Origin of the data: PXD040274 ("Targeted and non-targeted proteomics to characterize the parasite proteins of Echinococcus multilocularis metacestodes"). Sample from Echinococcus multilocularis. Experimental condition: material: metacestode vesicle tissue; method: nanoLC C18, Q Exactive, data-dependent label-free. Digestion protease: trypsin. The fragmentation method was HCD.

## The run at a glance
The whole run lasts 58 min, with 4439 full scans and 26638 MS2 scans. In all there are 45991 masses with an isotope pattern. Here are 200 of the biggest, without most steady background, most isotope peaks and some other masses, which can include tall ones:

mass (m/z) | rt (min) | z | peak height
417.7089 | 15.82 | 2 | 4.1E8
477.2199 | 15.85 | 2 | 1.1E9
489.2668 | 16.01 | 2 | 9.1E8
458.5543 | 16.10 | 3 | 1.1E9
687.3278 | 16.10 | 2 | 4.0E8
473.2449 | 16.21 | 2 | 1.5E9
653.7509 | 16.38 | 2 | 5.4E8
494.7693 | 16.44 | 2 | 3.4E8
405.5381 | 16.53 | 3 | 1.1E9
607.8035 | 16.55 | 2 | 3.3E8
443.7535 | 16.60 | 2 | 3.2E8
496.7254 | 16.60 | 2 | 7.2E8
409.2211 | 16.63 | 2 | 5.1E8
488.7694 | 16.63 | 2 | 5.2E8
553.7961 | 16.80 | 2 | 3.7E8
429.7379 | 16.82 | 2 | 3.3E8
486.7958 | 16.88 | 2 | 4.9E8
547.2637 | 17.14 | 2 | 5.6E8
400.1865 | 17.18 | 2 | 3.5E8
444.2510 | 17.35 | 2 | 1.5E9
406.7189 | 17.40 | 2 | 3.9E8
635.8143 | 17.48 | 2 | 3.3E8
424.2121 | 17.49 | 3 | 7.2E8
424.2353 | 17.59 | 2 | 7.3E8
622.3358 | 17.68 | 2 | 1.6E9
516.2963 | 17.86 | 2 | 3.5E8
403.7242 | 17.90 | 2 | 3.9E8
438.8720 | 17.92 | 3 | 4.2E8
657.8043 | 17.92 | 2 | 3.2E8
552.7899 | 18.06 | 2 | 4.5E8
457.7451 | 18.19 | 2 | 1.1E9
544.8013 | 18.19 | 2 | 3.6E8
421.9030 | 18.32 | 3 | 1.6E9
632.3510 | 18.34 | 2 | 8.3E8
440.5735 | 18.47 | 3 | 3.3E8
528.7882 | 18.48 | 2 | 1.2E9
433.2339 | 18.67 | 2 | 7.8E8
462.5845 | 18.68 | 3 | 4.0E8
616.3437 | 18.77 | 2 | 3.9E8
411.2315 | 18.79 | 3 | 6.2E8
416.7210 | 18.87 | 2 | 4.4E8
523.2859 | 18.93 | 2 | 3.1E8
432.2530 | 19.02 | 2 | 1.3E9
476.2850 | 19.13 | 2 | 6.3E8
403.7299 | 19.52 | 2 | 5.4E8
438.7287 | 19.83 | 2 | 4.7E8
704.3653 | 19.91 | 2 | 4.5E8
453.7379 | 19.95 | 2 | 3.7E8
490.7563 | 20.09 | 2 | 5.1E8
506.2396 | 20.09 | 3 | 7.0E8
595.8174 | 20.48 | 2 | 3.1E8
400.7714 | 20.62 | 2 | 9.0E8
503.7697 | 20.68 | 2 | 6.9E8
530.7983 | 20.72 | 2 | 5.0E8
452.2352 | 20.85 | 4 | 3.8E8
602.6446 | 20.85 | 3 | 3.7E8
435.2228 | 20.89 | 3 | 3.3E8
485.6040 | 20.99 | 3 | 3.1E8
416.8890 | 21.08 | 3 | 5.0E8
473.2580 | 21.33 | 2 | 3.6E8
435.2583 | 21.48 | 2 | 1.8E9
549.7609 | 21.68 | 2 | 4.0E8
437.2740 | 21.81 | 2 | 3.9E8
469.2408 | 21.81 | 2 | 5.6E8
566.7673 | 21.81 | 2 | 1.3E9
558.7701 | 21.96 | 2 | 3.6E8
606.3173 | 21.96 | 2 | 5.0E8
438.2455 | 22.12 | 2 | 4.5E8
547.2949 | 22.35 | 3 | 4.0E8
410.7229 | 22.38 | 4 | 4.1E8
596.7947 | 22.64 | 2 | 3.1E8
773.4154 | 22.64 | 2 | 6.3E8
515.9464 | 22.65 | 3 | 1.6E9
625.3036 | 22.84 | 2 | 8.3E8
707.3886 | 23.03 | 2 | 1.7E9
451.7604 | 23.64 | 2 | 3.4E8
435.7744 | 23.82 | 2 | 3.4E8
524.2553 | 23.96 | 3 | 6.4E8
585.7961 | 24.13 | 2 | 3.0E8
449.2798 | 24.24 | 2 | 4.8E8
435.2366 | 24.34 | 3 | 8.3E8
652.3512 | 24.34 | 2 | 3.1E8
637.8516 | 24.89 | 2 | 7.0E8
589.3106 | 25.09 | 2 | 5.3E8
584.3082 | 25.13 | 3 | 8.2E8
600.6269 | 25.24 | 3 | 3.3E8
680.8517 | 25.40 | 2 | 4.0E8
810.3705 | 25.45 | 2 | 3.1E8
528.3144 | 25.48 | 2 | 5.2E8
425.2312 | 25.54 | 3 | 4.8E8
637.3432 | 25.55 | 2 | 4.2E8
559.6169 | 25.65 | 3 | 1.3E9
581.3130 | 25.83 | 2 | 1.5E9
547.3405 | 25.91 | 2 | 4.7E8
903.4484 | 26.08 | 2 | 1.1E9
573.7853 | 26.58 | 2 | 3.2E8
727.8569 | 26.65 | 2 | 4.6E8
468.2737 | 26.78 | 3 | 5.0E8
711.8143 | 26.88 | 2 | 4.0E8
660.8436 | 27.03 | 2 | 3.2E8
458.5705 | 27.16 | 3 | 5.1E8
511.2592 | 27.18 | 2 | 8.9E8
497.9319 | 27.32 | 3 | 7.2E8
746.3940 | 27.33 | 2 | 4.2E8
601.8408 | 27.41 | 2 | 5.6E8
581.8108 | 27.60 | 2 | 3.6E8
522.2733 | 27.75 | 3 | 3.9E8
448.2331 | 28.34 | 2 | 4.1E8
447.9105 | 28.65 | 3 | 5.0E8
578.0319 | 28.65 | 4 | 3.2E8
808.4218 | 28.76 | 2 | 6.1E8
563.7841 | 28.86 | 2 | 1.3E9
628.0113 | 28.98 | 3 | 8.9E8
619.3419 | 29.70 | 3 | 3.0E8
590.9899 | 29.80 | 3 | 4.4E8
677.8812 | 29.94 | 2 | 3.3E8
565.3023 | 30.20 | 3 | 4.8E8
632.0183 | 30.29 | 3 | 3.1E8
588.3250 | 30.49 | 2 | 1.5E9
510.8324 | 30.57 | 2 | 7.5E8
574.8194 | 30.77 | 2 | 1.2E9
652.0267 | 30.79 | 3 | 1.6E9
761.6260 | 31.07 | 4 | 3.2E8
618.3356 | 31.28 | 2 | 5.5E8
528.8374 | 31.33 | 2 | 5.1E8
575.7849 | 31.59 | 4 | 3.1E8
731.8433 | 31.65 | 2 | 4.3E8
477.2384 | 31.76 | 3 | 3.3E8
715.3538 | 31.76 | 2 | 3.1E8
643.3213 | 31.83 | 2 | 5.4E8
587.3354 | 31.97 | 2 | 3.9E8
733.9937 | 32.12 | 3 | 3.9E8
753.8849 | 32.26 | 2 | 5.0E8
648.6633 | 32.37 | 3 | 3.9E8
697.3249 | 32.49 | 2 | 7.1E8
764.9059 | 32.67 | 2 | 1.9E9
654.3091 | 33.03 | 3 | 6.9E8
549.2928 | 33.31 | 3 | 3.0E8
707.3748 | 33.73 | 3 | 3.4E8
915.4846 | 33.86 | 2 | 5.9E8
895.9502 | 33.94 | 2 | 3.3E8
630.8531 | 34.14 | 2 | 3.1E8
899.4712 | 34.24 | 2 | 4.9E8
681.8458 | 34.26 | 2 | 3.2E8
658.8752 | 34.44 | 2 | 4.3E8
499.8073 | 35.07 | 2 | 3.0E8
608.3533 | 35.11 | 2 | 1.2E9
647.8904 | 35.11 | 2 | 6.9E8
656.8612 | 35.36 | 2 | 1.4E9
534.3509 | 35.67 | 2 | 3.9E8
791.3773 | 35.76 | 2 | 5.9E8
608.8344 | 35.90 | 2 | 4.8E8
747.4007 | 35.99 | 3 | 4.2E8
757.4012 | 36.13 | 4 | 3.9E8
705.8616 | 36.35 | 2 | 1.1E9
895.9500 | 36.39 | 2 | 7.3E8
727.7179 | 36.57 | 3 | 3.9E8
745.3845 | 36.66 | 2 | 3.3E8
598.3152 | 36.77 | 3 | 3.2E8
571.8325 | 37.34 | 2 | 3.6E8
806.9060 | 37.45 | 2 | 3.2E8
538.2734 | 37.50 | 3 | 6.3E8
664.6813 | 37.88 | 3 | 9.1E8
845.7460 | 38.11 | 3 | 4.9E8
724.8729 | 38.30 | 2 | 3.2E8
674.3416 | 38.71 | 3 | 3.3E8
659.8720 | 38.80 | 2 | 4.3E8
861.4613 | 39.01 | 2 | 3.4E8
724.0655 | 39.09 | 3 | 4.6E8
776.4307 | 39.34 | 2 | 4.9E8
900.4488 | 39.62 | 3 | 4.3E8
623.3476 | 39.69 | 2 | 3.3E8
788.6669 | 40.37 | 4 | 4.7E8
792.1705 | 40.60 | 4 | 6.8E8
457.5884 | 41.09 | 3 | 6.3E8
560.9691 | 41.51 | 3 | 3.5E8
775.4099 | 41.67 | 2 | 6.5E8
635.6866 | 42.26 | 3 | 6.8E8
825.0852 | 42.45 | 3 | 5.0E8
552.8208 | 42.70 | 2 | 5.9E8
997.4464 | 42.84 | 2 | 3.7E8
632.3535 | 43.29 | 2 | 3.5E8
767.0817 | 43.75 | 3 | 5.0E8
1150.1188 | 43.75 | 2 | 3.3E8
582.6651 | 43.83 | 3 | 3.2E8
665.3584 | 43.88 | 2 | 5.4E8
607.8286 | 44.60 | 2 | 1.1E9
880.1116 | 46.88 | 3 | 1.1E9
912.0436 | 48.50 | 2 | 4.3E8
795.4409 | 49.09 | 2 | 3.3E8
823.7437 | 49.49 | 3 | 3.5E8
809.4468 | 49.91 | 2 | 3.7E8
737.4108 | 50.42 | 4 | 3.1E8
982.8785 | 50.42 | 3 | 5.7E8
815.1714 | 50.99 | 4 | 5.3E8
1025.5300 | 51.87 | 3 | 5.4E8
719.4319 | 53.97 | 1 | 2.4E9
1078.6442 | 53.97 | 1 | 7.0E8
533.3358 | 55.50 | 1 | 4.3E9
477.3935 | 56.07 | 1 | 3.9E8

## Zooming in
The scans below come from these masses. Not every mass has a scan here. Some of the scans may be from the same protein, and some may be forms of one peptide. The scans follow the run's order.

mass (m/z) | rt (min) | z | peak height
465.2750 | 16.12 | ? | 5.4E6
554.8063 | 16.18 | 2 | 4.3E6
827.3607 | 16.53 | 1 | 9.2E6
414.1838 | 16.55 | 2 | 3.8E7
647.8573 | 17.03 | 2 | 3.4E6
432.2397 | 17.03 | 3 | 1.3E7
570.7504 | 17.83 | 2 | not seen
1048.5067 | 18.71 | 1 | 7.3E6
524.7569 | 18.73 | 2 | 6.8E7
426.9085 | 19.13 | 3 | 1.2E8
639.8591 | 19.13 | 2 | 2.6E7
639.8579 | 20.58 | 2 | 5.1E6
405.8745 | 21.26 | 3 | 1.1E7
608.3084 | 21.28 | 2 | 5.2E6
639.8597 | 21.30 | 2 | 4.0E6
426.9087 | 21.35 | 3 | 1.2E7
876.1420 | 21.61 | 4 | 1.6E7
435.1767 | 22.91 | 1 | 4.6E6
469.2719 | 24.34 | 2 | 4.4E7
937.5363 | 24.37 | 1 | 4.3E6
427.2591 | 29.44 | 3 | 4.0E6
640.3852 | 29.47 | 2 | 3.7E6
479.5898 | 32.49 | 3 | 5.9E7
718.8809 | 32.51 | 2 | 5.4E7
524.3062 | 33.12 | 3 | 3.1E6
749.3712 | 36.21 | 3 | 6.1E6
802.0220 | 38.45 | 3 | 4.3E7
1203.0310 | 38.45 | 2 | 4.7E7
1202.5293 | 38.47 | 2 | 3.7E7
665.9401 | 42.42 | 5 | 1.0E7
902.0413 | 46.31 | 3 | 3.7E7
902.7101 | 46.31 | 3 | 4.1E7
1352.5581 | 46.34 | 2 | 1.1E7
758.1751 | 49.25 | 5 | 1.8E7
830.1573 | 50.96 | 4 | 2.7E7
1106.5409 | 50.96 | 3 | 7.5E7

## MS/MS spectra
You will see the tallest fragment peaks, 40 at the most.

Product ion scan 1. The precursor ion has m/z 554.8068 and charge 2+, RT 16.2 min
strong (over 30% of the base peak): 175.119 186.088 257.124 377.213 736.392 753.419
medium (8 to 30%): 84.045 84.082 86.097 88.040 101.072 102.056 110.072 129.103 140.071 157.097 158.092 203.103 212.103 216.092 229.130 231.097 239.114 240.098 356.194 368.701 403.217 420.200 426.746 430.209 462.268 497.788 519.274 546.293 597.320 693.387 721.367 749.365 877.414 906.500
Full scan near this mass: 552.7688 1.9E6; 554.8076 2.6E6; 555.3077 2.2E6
Annotation: 257.124 b3, 186.088 b2, 753.419 y6, 377.213 y6^2, 175.119 y1, 736.392 y6-17, 158.092 a2, 229.130 a3, 368.701 y6-17^2, 546.293 parent-17^2, 240.098 b3-17, 906.500 y8-17, 356.194 b4, 497.788 y9^2, 426.746 y7^2, 403.217 y3, 462.268 y8^2, 239.114 b3-18
Rank 1: NAAVPPRPMR [high, 99%]
Source protein: Gelsolin (EmuJ_000882300, A0A068Y9I0)

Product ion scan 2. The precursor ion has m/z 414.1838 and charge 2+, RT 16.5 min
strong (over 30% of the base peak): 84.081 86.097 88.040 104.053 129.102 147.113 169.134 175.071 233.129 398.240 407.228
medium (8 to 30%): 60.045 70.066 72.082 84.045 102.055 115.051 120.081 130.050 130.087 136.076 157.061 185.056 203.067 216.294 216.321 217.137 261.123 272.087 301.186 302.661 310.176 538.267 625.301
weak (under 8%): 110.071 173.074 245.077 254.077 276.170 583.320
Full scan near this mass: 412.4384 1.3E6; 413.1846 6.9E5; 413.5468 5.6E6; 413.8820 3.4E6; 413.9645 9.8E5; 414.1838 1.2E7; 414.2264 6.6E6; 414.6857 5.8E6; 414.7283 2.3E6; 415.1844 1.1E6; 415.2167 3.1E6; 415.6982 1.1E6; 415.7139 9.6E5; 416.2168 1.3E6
Annotation: 84.081 imm. K-17, 407.228 y3, 175.071 a2, 129.102 y1-18, 147.113 y1, 88.040 a1, 104.053 imm. M, 70.066 imm. P, 310.176 y2, 261.123 y4-17^2, 203.067 b2, 130.087 y1-17, 60.045 imm. S, 136.076 imm. Y, 272.087 b3-18, 185.056 b2-18, 625.301 y5, 538.267 y4
Rank 1: DSSMPYK [high, 99%]
Source protein: Gelsolin (EmuJ_000882300, A0A068Y9I0)

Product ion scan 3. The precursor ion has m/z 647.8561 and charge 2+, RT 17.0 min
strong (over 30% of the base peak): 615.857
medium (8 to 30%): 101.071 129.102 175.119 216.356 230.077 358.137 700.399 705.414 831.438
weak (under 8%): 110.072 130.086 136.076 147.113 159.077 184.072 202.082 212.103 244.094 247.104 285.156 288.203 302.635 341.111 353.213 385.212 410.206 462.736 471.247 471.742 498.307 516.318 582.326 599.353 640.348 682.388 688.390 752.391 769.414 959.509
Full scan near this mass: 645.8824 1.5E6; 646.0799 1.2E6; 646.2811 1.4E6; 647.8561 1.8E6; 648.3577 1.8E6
Annotation: 615.857 parent-64^2, 175.119 y1, 705.414 y6-64, 353.213 y6-64^2, 752.391 y6-17, 385.212 y6^2, 410.206 b5-17, 285.156 b3, 769.414 y6
Rank 1: LGNAAVPPRPM[Oxidation]R [fairly high, 90%]
Source protein: Gelsolin (EmuJ_000882300, A0A068Y9I0)

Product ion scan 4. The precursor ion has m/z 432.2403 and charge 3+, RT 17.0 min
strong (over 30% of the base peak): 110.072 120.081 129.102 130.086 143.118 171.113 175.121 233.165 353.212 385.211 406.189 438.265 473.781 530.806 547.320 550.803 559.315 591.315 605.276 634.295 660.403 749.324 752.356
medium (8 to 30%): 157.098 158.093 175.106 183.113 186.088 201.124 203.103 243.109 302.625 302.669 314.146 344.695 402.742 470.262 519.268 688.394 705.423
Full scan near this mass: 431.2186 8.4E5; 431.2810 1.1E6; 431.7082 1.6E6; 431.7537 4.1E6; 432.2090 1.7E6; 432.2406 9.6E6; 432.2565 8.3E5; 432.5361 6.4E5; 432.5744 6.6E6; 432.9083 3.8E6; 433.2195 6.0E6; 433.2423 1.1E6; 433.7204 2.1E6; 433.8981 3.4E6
Annotation: 559.315 y11-64^2, 353.212 y6-64^2, 175.121 y1, 438.265 y8-64^2, 385.211 y6^2, 591.315 y11^2, 171.113 b2, 143.118 a2, 470.262 y8^2, 158.093 y1-17
Rank 1: LGNAAVPPRPM[Oxidation]R [fairly high, 90%]
Source protein: Gelsolin (EmuJ_000882300, A0A068Y9I0)
Apparently also in the isolation window: LDDIAC[Carbamidomethyl]R [z=2] - 406.189 y3, 519.268 y4, 634.295 y5, 749.324 y6

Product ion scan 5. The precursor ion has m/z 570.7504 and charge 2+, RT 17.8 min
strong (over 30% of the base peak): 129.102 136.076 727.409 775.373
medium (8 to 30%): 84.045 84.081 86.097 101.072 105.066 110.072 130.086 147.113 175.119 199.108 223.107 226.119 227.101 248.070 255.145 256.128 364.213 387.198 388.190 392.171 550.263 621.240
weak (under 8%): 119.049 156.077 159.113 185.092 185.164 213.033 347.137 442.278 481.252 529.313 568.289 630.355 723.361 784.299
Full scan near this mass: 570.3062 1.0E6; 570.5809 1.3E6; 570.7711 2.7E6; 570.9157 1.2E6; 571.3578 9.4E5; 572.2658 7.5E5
Annotation: 136.076 imm. Y, 775.373 y6, 175.119 y1, 550.263 y4, 101.072 imm. Q, 387.198 y3, 84.045 imm. Q-17, 388.190 y6^2, 223.107 a2
Rank 1: YSDPQYPDR [high, 99%]
Source protein: Defective in cullin neddylation protein (EmuJ_000377000, A0A068Y0K0)

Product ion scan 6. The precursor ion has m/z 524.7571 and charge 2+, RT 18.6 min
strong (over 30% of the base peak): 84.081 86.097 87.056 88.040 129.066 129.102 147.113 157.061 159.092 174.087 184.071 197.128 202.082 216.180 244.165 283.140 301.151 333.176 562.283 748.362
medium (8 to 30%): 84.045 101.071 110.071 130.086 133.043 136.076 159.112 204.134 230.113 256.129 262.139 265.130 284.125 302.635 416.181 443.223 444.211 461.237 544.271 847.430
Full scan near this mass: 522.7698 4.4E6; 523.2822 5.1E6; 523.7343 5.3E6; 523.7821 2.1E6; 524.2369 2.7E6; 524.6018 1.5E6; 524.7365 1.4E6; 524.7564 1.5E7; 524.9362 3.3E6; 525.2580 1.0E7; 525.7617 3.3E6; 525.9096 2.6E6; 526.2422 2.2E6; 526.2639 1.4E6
Annotation: 748.362 y6, 562.283 y5, 174.087 a2, 202.082 b2, 129.102 y1-18, 87.056 a1, 159.092 imm. W, 283.140 b3-18, 301.151 b3, 84.081 imm. K-17, 147.113 y1, 333.176 y3, 88.040 imm. D, 184.071 b2-18, 847.430 y7, 461.237 y4, 262.139 y2, 101.071 imm. Q, 444.211 y4-17, 130.086 y1-17, 84.045 imm. Q-17, 443.223 y4-18, 230.113 int. TQ, 284.125 b3-17, 544.271 y5-18
Rank 1: NSVWTQADK [high, 99%]
Source protein: Gelsolin (EmuJ_000882300, A0A068Y9I0)

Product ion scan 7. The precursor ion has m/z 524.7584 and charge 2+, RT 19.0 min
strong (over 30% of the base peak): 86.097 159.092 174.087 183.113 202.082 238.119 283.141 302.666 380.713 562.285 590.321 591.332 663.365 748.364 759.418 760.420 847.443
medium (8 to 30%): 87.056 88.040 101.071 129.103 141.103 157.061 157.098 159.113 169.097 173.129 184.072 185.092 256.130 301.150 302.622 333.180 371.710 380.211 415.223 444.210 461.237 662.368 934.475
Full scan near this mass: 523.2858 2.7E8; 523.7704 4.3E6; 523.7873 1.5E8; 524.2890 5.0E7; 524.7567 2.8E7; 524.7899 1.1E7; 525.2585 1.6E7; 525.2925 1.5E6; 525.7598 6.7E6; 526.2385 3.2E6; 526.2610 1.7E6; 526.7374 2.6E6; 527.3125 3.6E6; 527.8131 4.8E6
Same precursor as scan 6 and at about the same time. Recurring here: that scan's b2, b3, y3, y4, y5, y6 and y7.
Annotation: 748.364 y6, 562.285 y5, 202.082 b2, 847.443 y7, 159.092 imm. W, 174.087 a2, 283.141 b3-18, 934.475 y8, 301.150 b3, 184.072 b2-18, 461.237 y4, 101.071 imm. Q, 333.180 y3, 87.056 a1, 88.040 imm. D, 129.103 y1-18, 444.210 y4-17
Rank 1: NSVWTQADK [high, 99%]
Source protein: Gelsolin (EmuJ_000882300, A0A068Y9I0)

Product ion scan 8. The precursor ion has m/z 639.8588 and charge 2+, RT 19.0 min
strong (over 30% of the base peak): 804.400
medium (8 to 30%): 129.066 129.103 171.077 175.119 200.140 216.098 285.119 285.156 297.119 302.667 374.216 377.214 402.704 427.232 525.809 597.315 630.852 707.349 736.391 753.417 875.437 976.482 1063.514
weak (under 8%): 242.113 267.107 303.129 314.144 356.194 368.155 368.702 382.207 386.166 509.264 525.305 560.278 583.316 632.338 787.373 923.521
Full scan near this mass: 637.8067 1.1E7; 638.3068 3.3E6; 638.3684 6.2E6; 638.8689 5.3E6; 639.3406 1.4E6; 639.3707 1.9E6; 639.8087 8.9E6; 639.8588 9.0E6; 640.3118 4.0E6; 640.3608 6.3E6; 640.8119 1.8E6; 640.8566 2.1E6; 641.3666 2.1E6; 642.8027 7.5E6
Against scan 3, this peptide measures about 15.99 Da lighter. The peaks in common include that scan's b3 and y1. Moved by the same mass, divided by the ion's charge: scan 3's y6 to 753.417, y6^2 to 377.214.
Annotation: 175.119 y1, 736.391 y6-17, 753.417 y6, 377.214 y6^2, 285.156 b3, 427.232 b5, 630.852 parent-18^2, 356.194 b4, 509.264 b6-17, 583.316 y11^2, 923.521 y8, 368.702 y6-17^2, 314.144 int. GNAA
Rank 1: LGNAAVPPRPMR [high, 99%]
Source protein: Gelsolin (EmuJ_000882300, A0A068Y9I0)
Apparently also in the isolation window: TNSTAPFGEQAR [z=2] - 216.098 b2, 303.129 b3, 374.216 y3, 560.278 y5, 707.349 y6, 804.400 y7, 875.437 y8, 976.482 y9, 1063.514 y10

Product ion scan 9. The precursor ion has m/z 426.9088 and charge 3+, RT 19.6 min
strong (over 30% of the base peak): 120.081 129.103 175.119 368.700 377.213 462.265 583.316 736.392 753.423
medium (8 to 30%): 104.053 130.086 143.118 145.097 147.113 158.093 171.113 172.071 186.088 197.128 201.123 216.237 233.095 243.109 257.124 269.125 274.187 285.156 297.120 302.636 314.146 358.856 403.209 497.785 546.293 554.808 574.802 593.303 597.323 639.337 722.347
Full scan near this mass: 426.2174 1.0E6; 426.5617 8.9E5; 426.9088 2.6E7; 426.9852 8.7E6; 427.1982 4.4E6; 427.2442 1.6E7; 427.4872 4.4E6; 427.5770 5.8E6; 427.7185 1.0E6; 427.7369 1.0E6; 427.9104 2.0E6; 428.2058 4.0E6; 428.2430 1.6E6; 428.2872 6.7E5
The same neutral mass as scan 8, in a different charge state. Recurring here: scan 8's b3, y1, y6, y6^2 and y11^2.
Annotation: 377.213 y6^2, 583.316 y11^2, 736.392 y6-17, 175.119 y1, 753.423 y6, 462.265 y8^2, 368.700 y6-17^2, 497.785 y9^2, 554.808 y10^2, 243.109 int. GNA, 574.802 y11-17^2, 171.113 b2, 143.118 a2, 186.088 int. NA, 314.146 int. GNAA, 172.071 int. GN, 257.124 int. NAA, 158.093 y1-17, 104.053 imm. M, 403.209 y3, 639.337 y5-17, 285.156 b3, 546.293 y10-17^2, 197.128 int. VP
Rank 1: LGNAAVPPRPMR [high, 99%]
Source protein: Gelsolin (EmuJ_000882300, A0A068Y9I0)

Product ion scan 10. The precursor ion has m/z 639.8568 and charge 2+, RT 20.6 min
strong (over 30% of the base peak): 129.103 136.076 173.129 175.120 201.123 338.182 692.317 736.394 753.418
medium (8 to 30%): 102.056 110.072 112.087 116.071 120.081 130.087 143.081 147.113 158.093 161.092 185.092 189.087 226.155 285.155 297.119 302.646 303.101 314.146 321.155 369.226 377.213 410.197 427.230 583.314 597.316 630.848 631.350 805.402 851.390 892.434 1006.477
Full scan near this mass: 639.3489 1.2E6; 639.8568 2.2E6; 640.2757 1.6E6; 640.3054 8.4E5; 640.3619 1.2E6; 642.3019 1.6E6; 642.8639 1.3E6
The same precursor as scan 8, but 2 min later. Shared peaks include that scan's b3, b5, y1, y6, y6^2 and y11^2.
Annotation: 175.120 y1, 338.182 b4-18, 736.394 y6-17, 753.418 y6, 377.213 y6^2, 158.093 y1-17, 427.230 b5, 285.155 b3, 631.350 parent-17^2, 112.087 imm. R-17, 583.314 y11^2, 630.848 parent-18^2, 314.146 int. GNAA
Rank 1: LGNAAVPPRPMR [fairly high, 90%]
Source protein: Gelsolin (EmuJ_000882300, A0A068Y9I0)
Apparently also in the isolation window: TTANSIYC[Carbamidomethyl]PPR [z=2] - 369.226 y3, 692.317 y5, 805.402 y6, 892.434 y7, 1006.477 y8

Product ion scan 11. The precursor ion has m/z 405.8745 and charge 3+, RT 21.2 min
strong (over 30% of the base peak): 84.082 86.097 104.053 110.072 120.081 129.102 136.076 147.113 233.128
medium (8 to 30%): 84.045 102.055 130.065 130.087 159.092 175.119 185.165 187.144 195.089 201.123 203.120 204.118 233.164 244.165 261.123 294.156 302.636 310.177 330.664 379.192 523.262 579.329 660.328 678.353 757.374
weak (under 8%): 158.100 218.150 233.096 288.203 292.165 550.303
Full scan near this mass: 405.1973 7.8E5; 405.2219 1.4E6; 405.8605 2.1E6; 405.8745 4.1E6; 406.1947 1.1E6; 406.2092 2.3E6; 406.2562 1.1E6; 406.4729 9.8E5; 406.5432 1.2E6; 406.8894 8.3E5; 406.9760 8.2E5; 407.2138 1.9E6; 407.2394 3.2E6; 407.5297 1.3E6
Annotation: 120.081 imm. F, 129.102 y1-18, 104.053 imm. M, 86.097 imm. L/I, 84.082 imm. K-17, 147.113 y1, 136.076 imm. Y, 310.177 y2, 130.087 y1-17, 233.164 a2, 261.123 y4-17^2, 660.328 b6-18, 678.353 b6, 204.118 y3^2, 292.165 y2-18
Rank 1: FLKDSSMPYK [fairly high, 90%]
Source protein: Gelsolin (EmuJ_000882300, A0A068Y9I0)

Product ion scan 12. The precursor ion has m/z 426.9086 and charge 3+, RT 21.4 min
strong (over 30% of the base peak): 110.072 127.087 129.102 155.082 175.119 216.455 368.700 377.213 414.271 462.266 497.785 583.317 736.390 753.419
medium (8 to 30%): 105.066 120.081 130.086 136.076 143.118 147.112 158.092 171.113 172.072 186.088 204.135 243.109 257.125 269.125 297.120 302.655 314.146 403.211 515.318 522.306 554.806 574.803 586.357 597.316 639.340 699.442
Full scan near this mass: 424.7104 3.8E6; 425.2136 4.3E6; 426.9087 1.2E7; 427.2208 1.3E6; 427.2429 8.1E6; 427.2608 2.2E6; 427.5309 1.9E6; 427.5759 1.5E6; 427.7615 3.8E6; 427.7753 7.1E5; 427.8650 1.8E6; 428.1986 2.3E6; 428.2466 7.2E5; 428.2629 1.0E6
Same precursor as scan 9, but 2 min later. Recurring here: that scan's y1, y3, y6, y6^2, y8^2, y9^2, y10^2 and y11^2.
Annotation: 377.213 y6^2, 583.317 y11^2, 175.119 y1, 736.390 y6-17, 753.419 y6, 368.700 y6-17^2, 462.266 y8^2, 497.785 y9^2, 143.118 a2, 554.806 y10^2, 171.113 b2, 243.109 int. GNA, 574.803 y11-17^2, 186.088 int. NA, 172.072 int. GN, 314.146 int. GNAA, 257.125 int. NAA, 158.092 y1-17, 403.211 y3, 639.340 y5-17
Rank 1: LGNAAVPPRPMR [high, 99%]
Source protein: Gelsolin (EmuJ_000882300, A0A068Y9I0)
Apparently also in the isolation window: GPLATPIGK [z=2] - 147.112 y1, 155.082 b2, 204.135 y2, 414.271 y4, 515.318 y5, 586.357 y6, 699.442 y7

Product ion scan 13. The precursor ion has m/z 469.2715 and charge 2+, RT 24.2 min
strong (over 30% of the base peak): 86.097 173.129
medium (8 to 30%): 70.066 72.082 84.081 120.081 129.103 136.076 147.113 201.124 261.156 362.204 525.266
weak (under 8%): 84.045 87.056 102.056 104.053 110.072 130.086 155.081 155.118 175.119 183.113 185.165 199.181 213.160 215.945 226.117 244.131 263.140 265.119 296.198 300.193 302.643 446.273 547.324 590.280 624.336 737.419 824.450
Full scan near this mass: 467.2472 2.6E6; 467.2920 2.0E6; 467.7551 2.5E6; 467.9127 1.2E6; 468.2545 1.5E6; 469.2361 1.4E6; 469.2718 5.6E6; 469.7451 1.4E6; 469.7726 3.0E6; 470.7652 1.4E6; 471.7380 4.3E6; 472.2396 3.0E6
Annotation: 86.097 imm. L/I, 173.129 a2, 129.103 y1-18, 201.124 b2, 525.266 y4, 72.082 imm. V, 84.081 imm. K-17, 136.076 imm. Y, 261.156 y2, 362.204 y3, 147.113 y1, 624.336 y5, 185.165 int. LV-28, 296.198 b3-18, 300.193 int. SLV, 130.086 y1-17, 824.450 y7, 87.056 imm. N, 737.419 y6, 213.160 int. LV, 265.119 int. YT, 263.140 y4^2, 244.131 y2-17, 183.113 b2-18
Rank 1: LSLVYTNK [high, 99%]
Source protein: Gelsolin (EmuJ_000882300, A0A068Y9I0)

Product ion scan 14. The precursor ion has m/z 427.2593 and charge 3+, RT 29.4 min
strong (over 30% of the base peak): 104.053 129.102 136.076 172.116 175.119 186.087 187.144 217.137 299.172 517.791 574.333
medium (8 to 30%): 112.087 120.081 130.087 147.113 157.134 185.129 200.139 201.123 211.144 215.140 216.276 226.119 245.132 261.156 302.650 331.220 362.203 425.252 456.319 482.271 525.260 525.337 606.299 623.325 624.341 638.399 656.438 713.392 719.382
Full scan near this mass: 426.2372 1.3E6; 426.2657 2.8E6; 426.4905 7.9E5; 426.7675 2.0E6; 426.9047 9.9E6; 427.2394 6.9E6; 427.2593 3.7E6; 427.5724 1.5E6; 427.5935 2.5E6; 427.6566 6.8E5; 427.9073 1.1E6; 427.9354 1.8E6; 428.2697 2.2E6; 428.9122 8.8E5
Against scan 13, the neutral mass is about 342.23 Da heavier. Shared peaks include scan 13's y1, y2, y3, y4 and y5.
Annotation: 136.076 imm. Y, 129.102 y1-18, 525.260 y4, 261.156 y2, 362.203 y3, 147.113 y1, 456.319 b4, 656.438 b6, 624.341 y5, 130.087 y1-17, 525.337 b5-18
Rank 1: KLTLSLVYTNK [high, 99%]
Source protein: Gelsolin (EmuJ_000882300, A0A068Y9I0)

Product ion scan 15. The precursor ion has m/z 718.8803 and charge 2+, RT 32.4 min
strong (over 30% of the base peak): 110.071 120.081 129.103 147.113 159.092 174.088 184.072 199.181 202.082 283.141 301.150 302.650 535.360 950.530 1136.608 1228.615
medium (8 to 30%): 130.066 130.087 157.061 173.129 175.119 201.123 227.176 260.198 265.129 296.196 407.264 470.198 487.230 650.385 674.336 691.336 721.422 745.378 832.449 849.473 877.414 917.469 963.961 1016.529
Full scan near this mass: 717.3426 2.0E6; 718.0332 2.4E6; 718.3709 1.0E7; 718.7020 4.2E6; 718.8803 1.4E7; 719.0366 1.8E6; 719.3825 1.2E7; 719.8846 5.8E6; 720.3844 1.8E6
Compared with scan 7, the neutral mass is about 388.24 Da heavier. The peaks in common include that scan's b2 and b3. Shifted by that mass: that scan's y3 to 721.422 (y6 here), y4 to 849.473 (y7 here), y5 to 950.530 (y8 here), y6 to 1136.608 (y9 here).
Annotation: 301.150 b3, 1136.608 y9, 950.530 y8, 202.082 b2, 283.141 b3-18, 159.092 imm. W, 129.103 y1-18, 174.088 a2, 535.360 y4, 120.081 imm. F, 147.113 y1, 184.072 b2-18, 721.422 y6, 260.198 y2, 130.087 y1-17, 487.230 b4, 849.473 y7, 832.449 y7-17, 650.385 y5, 407.264 y3, 470.198 b4-17
Rank 1: NSVWTQADKFLK [high, 99%]
Source protein: Gelsolin (EmuJ_000882300, A0A068Y9I0)
Apparently also in the isolation window: LLSLASDSHPDVTAAAEVAER [z=3] - 175.119 y1, 227.176 b2, 745.378 y7, 917.469 y9, 1016.529 y10, 1228.615 y12

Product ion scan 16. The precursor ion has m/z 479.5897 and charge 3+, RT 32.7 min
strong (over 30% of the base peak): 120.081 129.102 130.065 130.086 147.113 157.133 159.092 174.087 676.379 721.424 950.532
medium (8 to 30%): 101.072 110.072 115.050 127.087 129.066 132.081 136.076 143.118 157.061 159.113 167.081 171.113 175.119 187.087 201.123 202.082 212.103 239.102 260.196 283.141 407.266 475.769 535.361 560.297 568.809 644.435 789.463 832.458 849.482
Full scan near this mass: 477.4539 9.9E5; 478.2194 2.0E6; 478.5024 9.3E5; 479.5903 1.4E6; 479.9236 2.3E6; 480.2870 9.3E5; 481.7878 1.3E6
The same neutral mass as scan 15, at another charge and at about the same time. Shared peaks include scan 15's b2, y1, y2, y3, y4, y6, y7 and y8.
Annotation: 159.092 imm. W, 129.102 y1-18, 147.113 y1, 130.086 y1-17, 721.424 y6, 174.087 a2, 950.532 y8, 120.081 imm. F, 101.072 imm. Q, 202.082 b2, 849.482 y7, 260.196 y2, 535.361 y4, 568.809 y9^2, 475.769 y8^2, 407.266 y3, 283.141 b3-18, 832.458 y7-17, 560.297 y9-17^2
Rank 1: NSVWTQADKFLK [high, 99%]
Source protein: Gelsolin (EmuJ_000882300, A0A068Y9I0)

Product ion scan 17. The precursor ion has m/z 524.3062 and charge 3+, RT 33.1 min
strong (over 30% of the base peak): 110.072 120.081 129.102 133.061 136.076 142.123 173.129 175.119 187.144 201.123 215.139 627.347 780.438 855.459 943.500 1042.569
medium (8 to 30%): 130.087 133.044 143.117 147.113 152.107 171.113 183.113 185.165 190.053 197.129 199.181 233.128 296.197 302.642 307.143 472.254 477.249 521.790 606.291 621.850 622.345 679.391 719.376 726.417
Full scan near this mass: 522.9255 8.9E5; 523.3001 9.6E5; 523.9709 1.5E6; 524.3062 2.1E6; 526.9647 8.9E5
Annotation: 943.500 y7, 187.144 a2, 780.438 y6, 215.139 b2, 136.076 imm. Y, 175.119 y1, 1042.569 y8, 197.129 b2-18, 679.391 y5, 472.254 y7^2, 521.790 y8^2, 621.850 y10^2
Rank 1: LTLSLVYTNKVYR picked at isotope +1 [high, 99%]
Source protein: Gelsolin (EmuJ_000882300, A0A068Y9I0)

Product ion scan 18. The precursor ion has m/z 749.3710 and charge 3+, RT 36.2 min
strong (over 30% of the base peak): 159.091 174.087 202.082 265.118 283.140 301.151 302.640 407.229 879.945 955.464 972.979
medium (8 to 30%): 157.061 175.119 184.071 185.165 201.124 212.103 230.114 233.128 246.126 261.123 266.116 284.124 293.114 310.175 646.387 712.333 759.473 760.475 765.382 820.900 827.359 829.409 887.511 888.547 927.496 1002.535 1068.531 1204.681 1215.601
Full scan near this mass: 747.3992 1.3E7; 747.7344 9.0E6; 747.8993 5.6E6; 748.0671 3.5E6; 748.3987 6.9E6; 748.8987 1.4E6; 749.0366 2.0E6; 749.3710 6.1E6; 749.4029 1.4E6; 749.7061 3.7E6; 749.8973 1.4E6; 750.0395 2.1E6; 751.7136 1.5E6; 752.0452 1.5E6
Annotation: 407.229 y3, 301.151 b3, 202.082 b2, 283.140 b3-18, 159.091 imm. W, 174.087 a2, 972.979 y16^2, 879.945 y15^2, 955.464 y8, 212.103 int. TQ-18, 827.359 y7, 184.071 b2-18, 712.333 y6, 1215.601 y10, 261.123 y4-17^2, 310.175 y2, 829.409 y14^2, 1068.531 y9, 765.382 y13^2, 820.900 y14-17^2, 284.124 b3-17, 230.114 int. TQ
Rank 1: NSVWTQADKFLKDSSMPYK picked at isotope +1 [high, 99%]
Source protein: Gelsolin (EmuJ_000882300, A0A068Y9I0)

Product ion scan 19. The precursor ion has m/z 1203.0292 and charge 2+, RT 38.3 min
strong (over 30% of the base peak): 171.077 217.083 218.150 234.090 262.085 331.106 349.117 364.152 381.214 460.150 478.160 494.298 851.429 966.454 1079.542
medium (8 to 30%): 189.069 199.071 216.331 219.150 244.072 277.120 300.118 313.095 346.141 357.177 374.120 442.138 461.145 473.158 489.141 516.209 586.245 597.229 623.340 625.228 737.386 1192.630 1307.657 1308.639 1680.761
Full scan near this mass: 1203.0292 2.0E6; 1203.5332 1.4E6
Annotation: 262.085 b2, 331.106 b3-18, 381.214 y3, 966.454 y8, 460.150 b4-18, 234.090 a2, 478.160 b4, 218.150 y2, 364.152 int. SEF, 851.429 y7, 494.298 y4, 1079.542 y9, 217.083 int. SE, 349.117 b3, 244.072 b2-18, 625.228 b5, 1680.761 y14, 346.141 int. SEF-18, 737.386 y6, 1307.657 y11, 623.340 y5, 1192.630 y10, 277.120 int. EF, 199.071 int. SE-18, 357.177 int. NEL, 374.120 int. DEE
Rank 1: C[Carbamidomethyl]TSEFVDEEDLLDNNELYAK picked at isotope +1 [high, 99%]
Source protein: Gelsolin (EmuJ_000882300, A0A068Y9I0)

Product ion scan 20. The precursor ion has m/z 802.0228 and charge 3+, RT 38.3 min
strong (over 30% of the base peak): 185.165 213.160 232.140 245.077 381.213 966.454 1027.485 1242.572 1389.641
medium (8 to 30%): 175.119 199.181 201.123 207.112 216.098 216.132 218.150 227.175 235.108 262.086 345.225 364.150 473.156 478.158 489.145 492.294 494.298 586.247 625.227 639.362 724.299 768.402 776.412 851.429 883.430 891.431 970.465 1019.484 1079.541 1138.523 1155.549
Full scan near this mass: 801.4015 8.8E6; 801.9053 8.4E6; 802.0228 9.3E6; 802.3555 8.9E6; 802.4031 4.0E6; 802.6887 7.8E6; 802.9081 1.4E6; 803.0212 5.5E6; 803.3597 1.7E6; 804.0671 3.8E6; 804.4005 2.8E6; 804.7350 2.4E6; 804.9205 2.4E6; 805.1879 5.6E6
Annotation: 966.454 y8, 381.213 y3, 218.150 y2, 1079.541 y9, 851.429 y7, 494.298 y4, 489.145 int. DEED, 201.123 y2-17, 625.227 b5, 262.086 b2, 478.158 b4, 364.150 int. SEF, 724.299 b6
Rank 1: C[Carbamidomethyl]TSEFVDEEDLLDNNELYAK [high, 99%]
Source protein: Gelsolin (EmuJ_000882300, A0A068Y9I0)

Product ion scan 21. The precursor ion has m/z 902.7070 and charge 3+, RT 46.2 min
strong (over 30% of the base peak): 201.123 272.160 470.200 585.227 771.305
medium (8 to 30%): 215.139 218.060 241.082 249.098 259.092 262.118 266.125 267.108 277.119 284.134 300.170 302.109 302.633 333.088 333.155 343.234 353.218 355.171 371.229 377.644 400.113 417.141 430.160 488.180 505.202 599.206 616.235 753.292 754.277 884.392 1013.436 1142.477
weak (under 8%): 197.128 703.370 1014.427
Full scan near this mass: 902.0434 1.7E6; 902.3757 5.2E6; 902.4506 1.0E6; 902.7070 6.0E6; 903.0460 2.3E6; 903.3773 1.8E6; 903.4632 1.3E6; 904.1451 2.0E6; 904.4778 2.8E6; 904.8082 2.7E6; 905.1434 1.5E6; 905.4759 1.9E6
Annotation: 771.305 y6, 272.160 b3, 201.123 b2, 585.227 y5, 470.200 y4, 371.229 b4, 884.392 y7, 267.108 y2-17, 355.171 y3, 259.092 int. EE, 417.141 int. WDD, 1013.436 y8, 266.125 y2-18, 1142.477 y9, 754.277 y6-17, 333.088 int. C[Carbamidomethyl]DG, 343.234 a4, 488.180 int. WDDA, 284.134 y2, 277.119 int. FE, 241.082 int. EE-18, 753.292 y6-18, 218.060 int. GC[Carbamidomethyl], 377.644 y6-17^2, 353.218 b4-18, 333.155 int. FNA, 430.160 int. DDAQ, 300.170 int. IW, 262.118 int. FN
Rank 1: SIAVFNAGC[Carbamidomethyl]YC[Carbamidomethyl]DGFEEIWDDAQH picked at isotope +2 [fairly high, 90%]; or SIAVFN[Deamidated]AGC[Carbamidomethyl]YC[Carbamidomethyl]DGFEEIWDDAQH picked at isotope +1 [very low, 5%]
The 1 Da shift has two readings: isotope or deamidation.
Source protein: Gelsolin (EmuJ_000882300, A0A068Y9I0)

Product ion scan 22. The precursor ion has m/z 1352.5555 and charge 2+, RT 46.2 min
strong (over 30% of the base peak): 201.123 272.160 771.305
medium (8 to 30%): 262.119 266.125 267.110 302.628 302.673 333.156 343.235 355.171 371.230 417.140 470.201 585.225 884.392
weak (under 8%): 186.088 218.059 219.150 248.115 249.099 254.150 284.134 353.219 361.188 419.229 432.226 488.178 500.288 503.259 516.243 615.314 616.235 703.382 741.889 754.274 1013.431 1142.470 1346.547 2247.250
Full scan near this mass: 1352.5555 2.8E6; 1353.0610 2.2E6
Annotation: 272.160 b3, 201.123 b2, 771.305 y6, 585.225 y5, 371.230 b4, 262.119 int. FN, 267.110 y2-17, 470.201 y4, 884.392 y7, 355.171 y3, 343.235 a4, 417.140 int. WDD, 333.156 int. FNA, 266.125 y2-18, 1142.470 y9, 754.274 y6-17, 615.314 b6-17, 1013.431 y8, 254.150 b3-18, 500.288 b5-18, 353.219 b4-18, 488.178 int. WDDA, 1346.547 y11, 284.134 y2, 432.226 int. AVFN, 703.382 b7, 218.059 int. GC[Carbamidomethyl], 361.188 int. VFN, 186.088 int. NA
Rank 1: SIAVFNAGC[Carbamidomethyl]YC[Carbamidomethyl]DGFEEIWDDAQH [high, 99%]
Source protein: Gelsolin (EmuJ_000882300, A0A068Y9I0)

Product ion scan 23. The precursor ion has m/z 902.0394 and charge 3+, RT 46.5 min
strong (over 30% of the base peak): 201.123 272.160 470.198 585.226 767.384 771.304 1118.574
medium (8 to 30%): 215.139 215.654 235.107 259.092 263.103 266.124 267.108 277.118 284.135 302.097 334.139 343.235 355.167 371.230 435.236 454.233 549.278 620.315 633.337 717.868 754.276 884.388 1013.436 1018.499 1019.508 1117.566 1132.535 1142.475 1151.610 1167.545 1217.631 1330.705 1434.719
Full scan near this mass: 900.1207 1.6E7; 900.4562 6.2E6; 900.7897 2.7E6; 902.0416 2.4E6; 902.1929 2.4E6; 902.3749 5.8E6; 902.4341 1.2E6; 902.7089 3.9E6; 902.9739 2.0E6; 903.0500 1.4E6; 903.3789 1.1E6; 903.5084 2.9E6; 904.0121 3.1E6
The same neutral mass as scan 22, at another charge and at about the same time. Shared peaks include scan 22's b4, y2, y4, y5, y6, y7, y8 and y9.
Annotation: 771.304 y6, 272.160 b3, 201.123 b2, 585.226 y5, 470.198 y4, 884.388 y7, 371.230 b4, 267.108 y2-17, 259.092 int. EE, 334.139 int. GFE, 1142.475 y9, 1013.436 y8, 343.235 a4, 277.118 int. FE, 754.276 y6-17, 302.097 int. DDA, 284.135 y2, 266.124 y2-18
Rank 1: SIAVFNAGC[Carbamidomethyl]YC[Carbamidomethyl]DGFEEIWDDAQH [high, 99%]
Source protein: Gelsolin (EmuJ_000882300, A0A068Y9I0)

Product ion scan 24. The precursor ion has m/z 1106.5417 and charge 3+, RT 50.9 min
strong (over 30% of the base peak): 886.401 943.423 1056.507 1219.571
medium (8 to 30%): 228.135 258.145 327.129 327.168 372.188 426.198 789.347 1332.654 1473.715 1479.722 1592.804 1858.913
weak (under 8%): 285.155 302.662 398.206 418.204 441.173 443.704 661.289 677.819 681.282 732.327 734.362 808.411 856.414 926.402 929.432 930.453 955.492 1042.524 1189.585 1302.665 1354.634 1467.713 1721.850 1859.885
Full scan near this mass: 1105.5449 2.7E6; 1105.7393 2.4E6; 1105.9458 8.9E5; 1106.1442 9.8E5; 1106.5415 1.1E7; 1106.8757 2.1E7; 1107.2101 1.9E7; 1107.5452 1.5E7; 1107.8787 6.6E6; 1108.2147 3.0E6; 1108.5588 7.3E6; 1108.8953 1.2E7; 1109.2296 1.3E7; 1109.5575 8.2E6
Annotation: 943.423 y9, 886.401 y8, 1219.571 y11, 1056.507 y10, 327.129 int. PND, 258.145 b3, 1332.654 y12, 372.188 b4, 1479.722 y13, 228.135 int. IN, 1592.804 y14, 426.198 int. PNDV, 1473.715 y26^2, 1858.913 y16, 789.347 y7, 443.704 y8^2, 681.282 b7-17, 418.204 y3, 1721.850 y15, 926.402 y9-17, 661.289 y5, 441.173 int. NPND, 285.155 int. GIN, 732.327 y6
Rank 1: SGINPNDVSFVDTLHELFIYIGPGANENER [high, 99%]
Source protein: Gelsolin (EmuJ_000882300, A0A068Y9I0)

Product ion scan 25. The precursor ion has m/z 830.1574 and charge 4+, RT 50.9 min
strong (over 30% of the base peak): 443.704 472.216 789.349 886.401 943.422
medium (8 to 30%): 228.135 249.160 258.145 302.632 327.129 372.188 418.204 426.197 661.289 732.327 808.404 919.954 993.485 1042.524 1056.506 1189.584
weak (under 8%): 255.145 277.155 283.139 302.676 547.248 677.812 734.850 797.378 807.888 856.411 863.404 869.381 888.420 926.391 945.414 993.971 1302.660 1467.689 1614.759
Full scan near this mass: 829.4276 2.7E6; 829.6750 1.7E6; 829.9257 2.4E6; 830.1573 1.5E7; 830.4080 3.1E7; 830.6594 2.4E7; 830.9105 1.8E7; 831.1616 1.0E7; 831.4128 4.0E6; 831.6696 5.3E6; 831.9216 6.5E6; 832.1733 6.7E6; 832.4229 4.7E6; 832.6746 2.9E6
The same neutral mass as scan 24, in a different charge state and at about the same time. Shared peaks include that scan's y3, y5, y6, y7, y8, y8^2, y9 and y10.
Annotation: 943.422 y9, 886.401 y8, 443.704 y8^2, 789.349 y7, 472.216 y9^2, 661.289 y5, 327.129 int. PND, 732.327 y6, 258.145 b3, 372.188 b4, 1056.506 y10, 418.204 y3, 228.135 int. IN, 249.160 int. IY-28, 993.485 b18^2, 426.197 int. PNDV, 808.404 y29^4, 919.954 b17^2, 547.248 y4, 797.378 b8, 926.391 y9-17, 863.404 b16^2, 277.155 int. IY, 869.381 y8-17, 283.139 int. GPGA
Rank 1: SGINPNDVSFVDTLHELFIYIGPGANENER [fairly high, 90%]
Source protein: Gelsolin (EmuJ_000882300, A0A068Y9I0)

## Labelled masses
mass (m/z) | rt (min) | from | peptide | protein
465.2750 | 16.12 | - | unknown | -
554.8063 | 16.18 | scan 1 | NAAVPPRPMR | Gelsolin (A0A068Y9I0)
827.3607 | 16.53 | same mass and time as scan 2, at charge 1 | DSSMPYK | Gelsolin (A0A068Y9I0)
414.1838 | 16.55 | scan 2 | DSSMPYK | Gelsolin (A0A068Y9I0)
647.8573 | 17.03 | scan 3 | LGNAAVPPRPM[Oxidation]R | Gelsolin (A0A068Y9I0)
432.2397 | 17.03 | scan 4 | LGNAAVPPRPM[Oxidation]R | Gelsolin (A0A068Y9I0)
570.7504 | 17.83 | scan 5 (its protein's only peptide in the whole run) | YSDPQYPDR | Defective in cullin neddylation protein (A0A068Y0K0) (rests on one peptide)
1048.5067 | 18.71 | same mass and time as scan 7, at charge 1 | NSVWTQADK | Gelsolin (A0A068Y9I0)
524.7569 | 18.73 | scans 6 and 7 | NSVWTQADK | Gelsolin (A0A068Y9I0)
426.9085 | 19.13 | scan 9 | LGNAAVPPRPMR | Gelsolin (A0A068Y9I0)
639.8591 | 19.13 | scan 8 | LGNAAVPPRPMR | Gelsolin (A0A068Y9I0)
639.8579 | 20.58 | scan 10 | LGNAAVPPRPMR | Gelsolin (A0A068Y9I0)
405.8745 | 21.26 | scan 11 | FLKDSSMPYK | Gelsolin (A0A068Y9I0)
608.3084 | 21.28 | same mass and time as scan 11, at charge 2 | FLKDSSMPYK | Gelsolin (A0A068Y9I0)
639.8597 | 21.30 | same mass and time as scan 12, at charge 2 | LGNAAVPPRPMR | Gelsolin (A0A068Y9I0)
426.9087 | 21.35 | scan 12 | LGNAAVPPRPMR | Gelsolin (A0A068Y9I0)
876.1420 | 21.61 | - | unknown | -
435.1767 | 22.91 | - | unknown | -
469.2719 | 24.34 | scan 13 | LSLVYTNK | Gelsolin (A0A068Y9I0)
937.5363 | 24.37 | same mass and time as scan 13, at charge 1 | LSLVYTNK | Gelsolin (A0A068Y9I0)
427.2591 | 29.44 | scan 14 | KLTLSLVYTNK | Gelsolin (A0A068Y9I0)
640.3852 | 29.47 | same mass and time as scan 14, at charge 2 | KLTLSLVYTNK | Gelsolin (A0A068Y9I0)
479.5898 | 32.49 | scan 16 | NSVWTQADKFLK | Gelsolin (A0A068Y9I0)
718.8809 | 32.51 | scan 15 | NSVWTQADKFLK | Gelsolin (A0A068Y9I0)
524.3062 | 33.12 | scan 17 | LTLSLVYTNKVYR picked at isotope +1 | Gelsolin (A0A068Y9I0)
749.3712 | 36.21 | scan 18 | NSVWTQADKFLKDSSMPYK picked at isotope +1 | Gelsolin (A0A068Y9I0)
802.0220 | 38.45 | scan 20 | C[Carbamidomethyl]TSEFVDEEDLLDNNELYAK | Gelsolin (A0A068Y9I0)
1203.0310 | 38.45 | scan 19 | C[Carbamidomethyl]TSEFVDEEDLLDNNELYAK picked at isotope +1 | Gelsolin (A0A068Y9I0)
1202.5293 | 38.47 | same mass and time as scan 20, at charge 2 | C[Carbamidomethyl]TSEFVDEEDLLDNNELYAK | Gelsolin (A0A068Y9I0)
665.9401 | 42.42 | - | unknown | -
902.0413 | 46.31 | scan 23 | SIAVFNAGC[Carbamidomethyl]YC[Carbamidomethyl]DGFEEIWDDAQH | Gelsolin (A0A068Y9I0)
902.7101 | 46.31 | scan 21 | SIAVFNAGC[Carbamidomethyl]YC[Carbamidomethyl]DGFEEIWDDAQH picked at isotope +2 | Gelsolin (A0A068Y9I0)
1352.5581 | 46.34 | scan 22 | SIAVFNAGC[Carbamidomethyl]YC[Carbamidomethyl]DGFEEIWDDAQH | Gelsolin (A0A068Y9I0)
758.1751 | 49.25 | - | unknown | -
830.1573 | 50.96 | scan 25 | SGINPNDVSFVDTLHELFIYIGPGANENER | Gelsolin (A0A068Y9I0)
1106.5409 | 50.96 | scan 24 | SGINPNDVSFVDTLHELFIYIGPGANENER | Gelsolin (A0A068Y9I0)

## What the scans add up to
- Scans 1, 2, 3, 4, 6, 7, 8, 9, 10, 11, 12, 13, 14, 15, 16, 17, 18, 19, 20, 21, 22, 23, 24 and 25: 13 peptides of Gelsolin (EmuJ_000882300, A0A068Y9I0). These scans cover residues 229-260 and 279-364 of its 364 residues.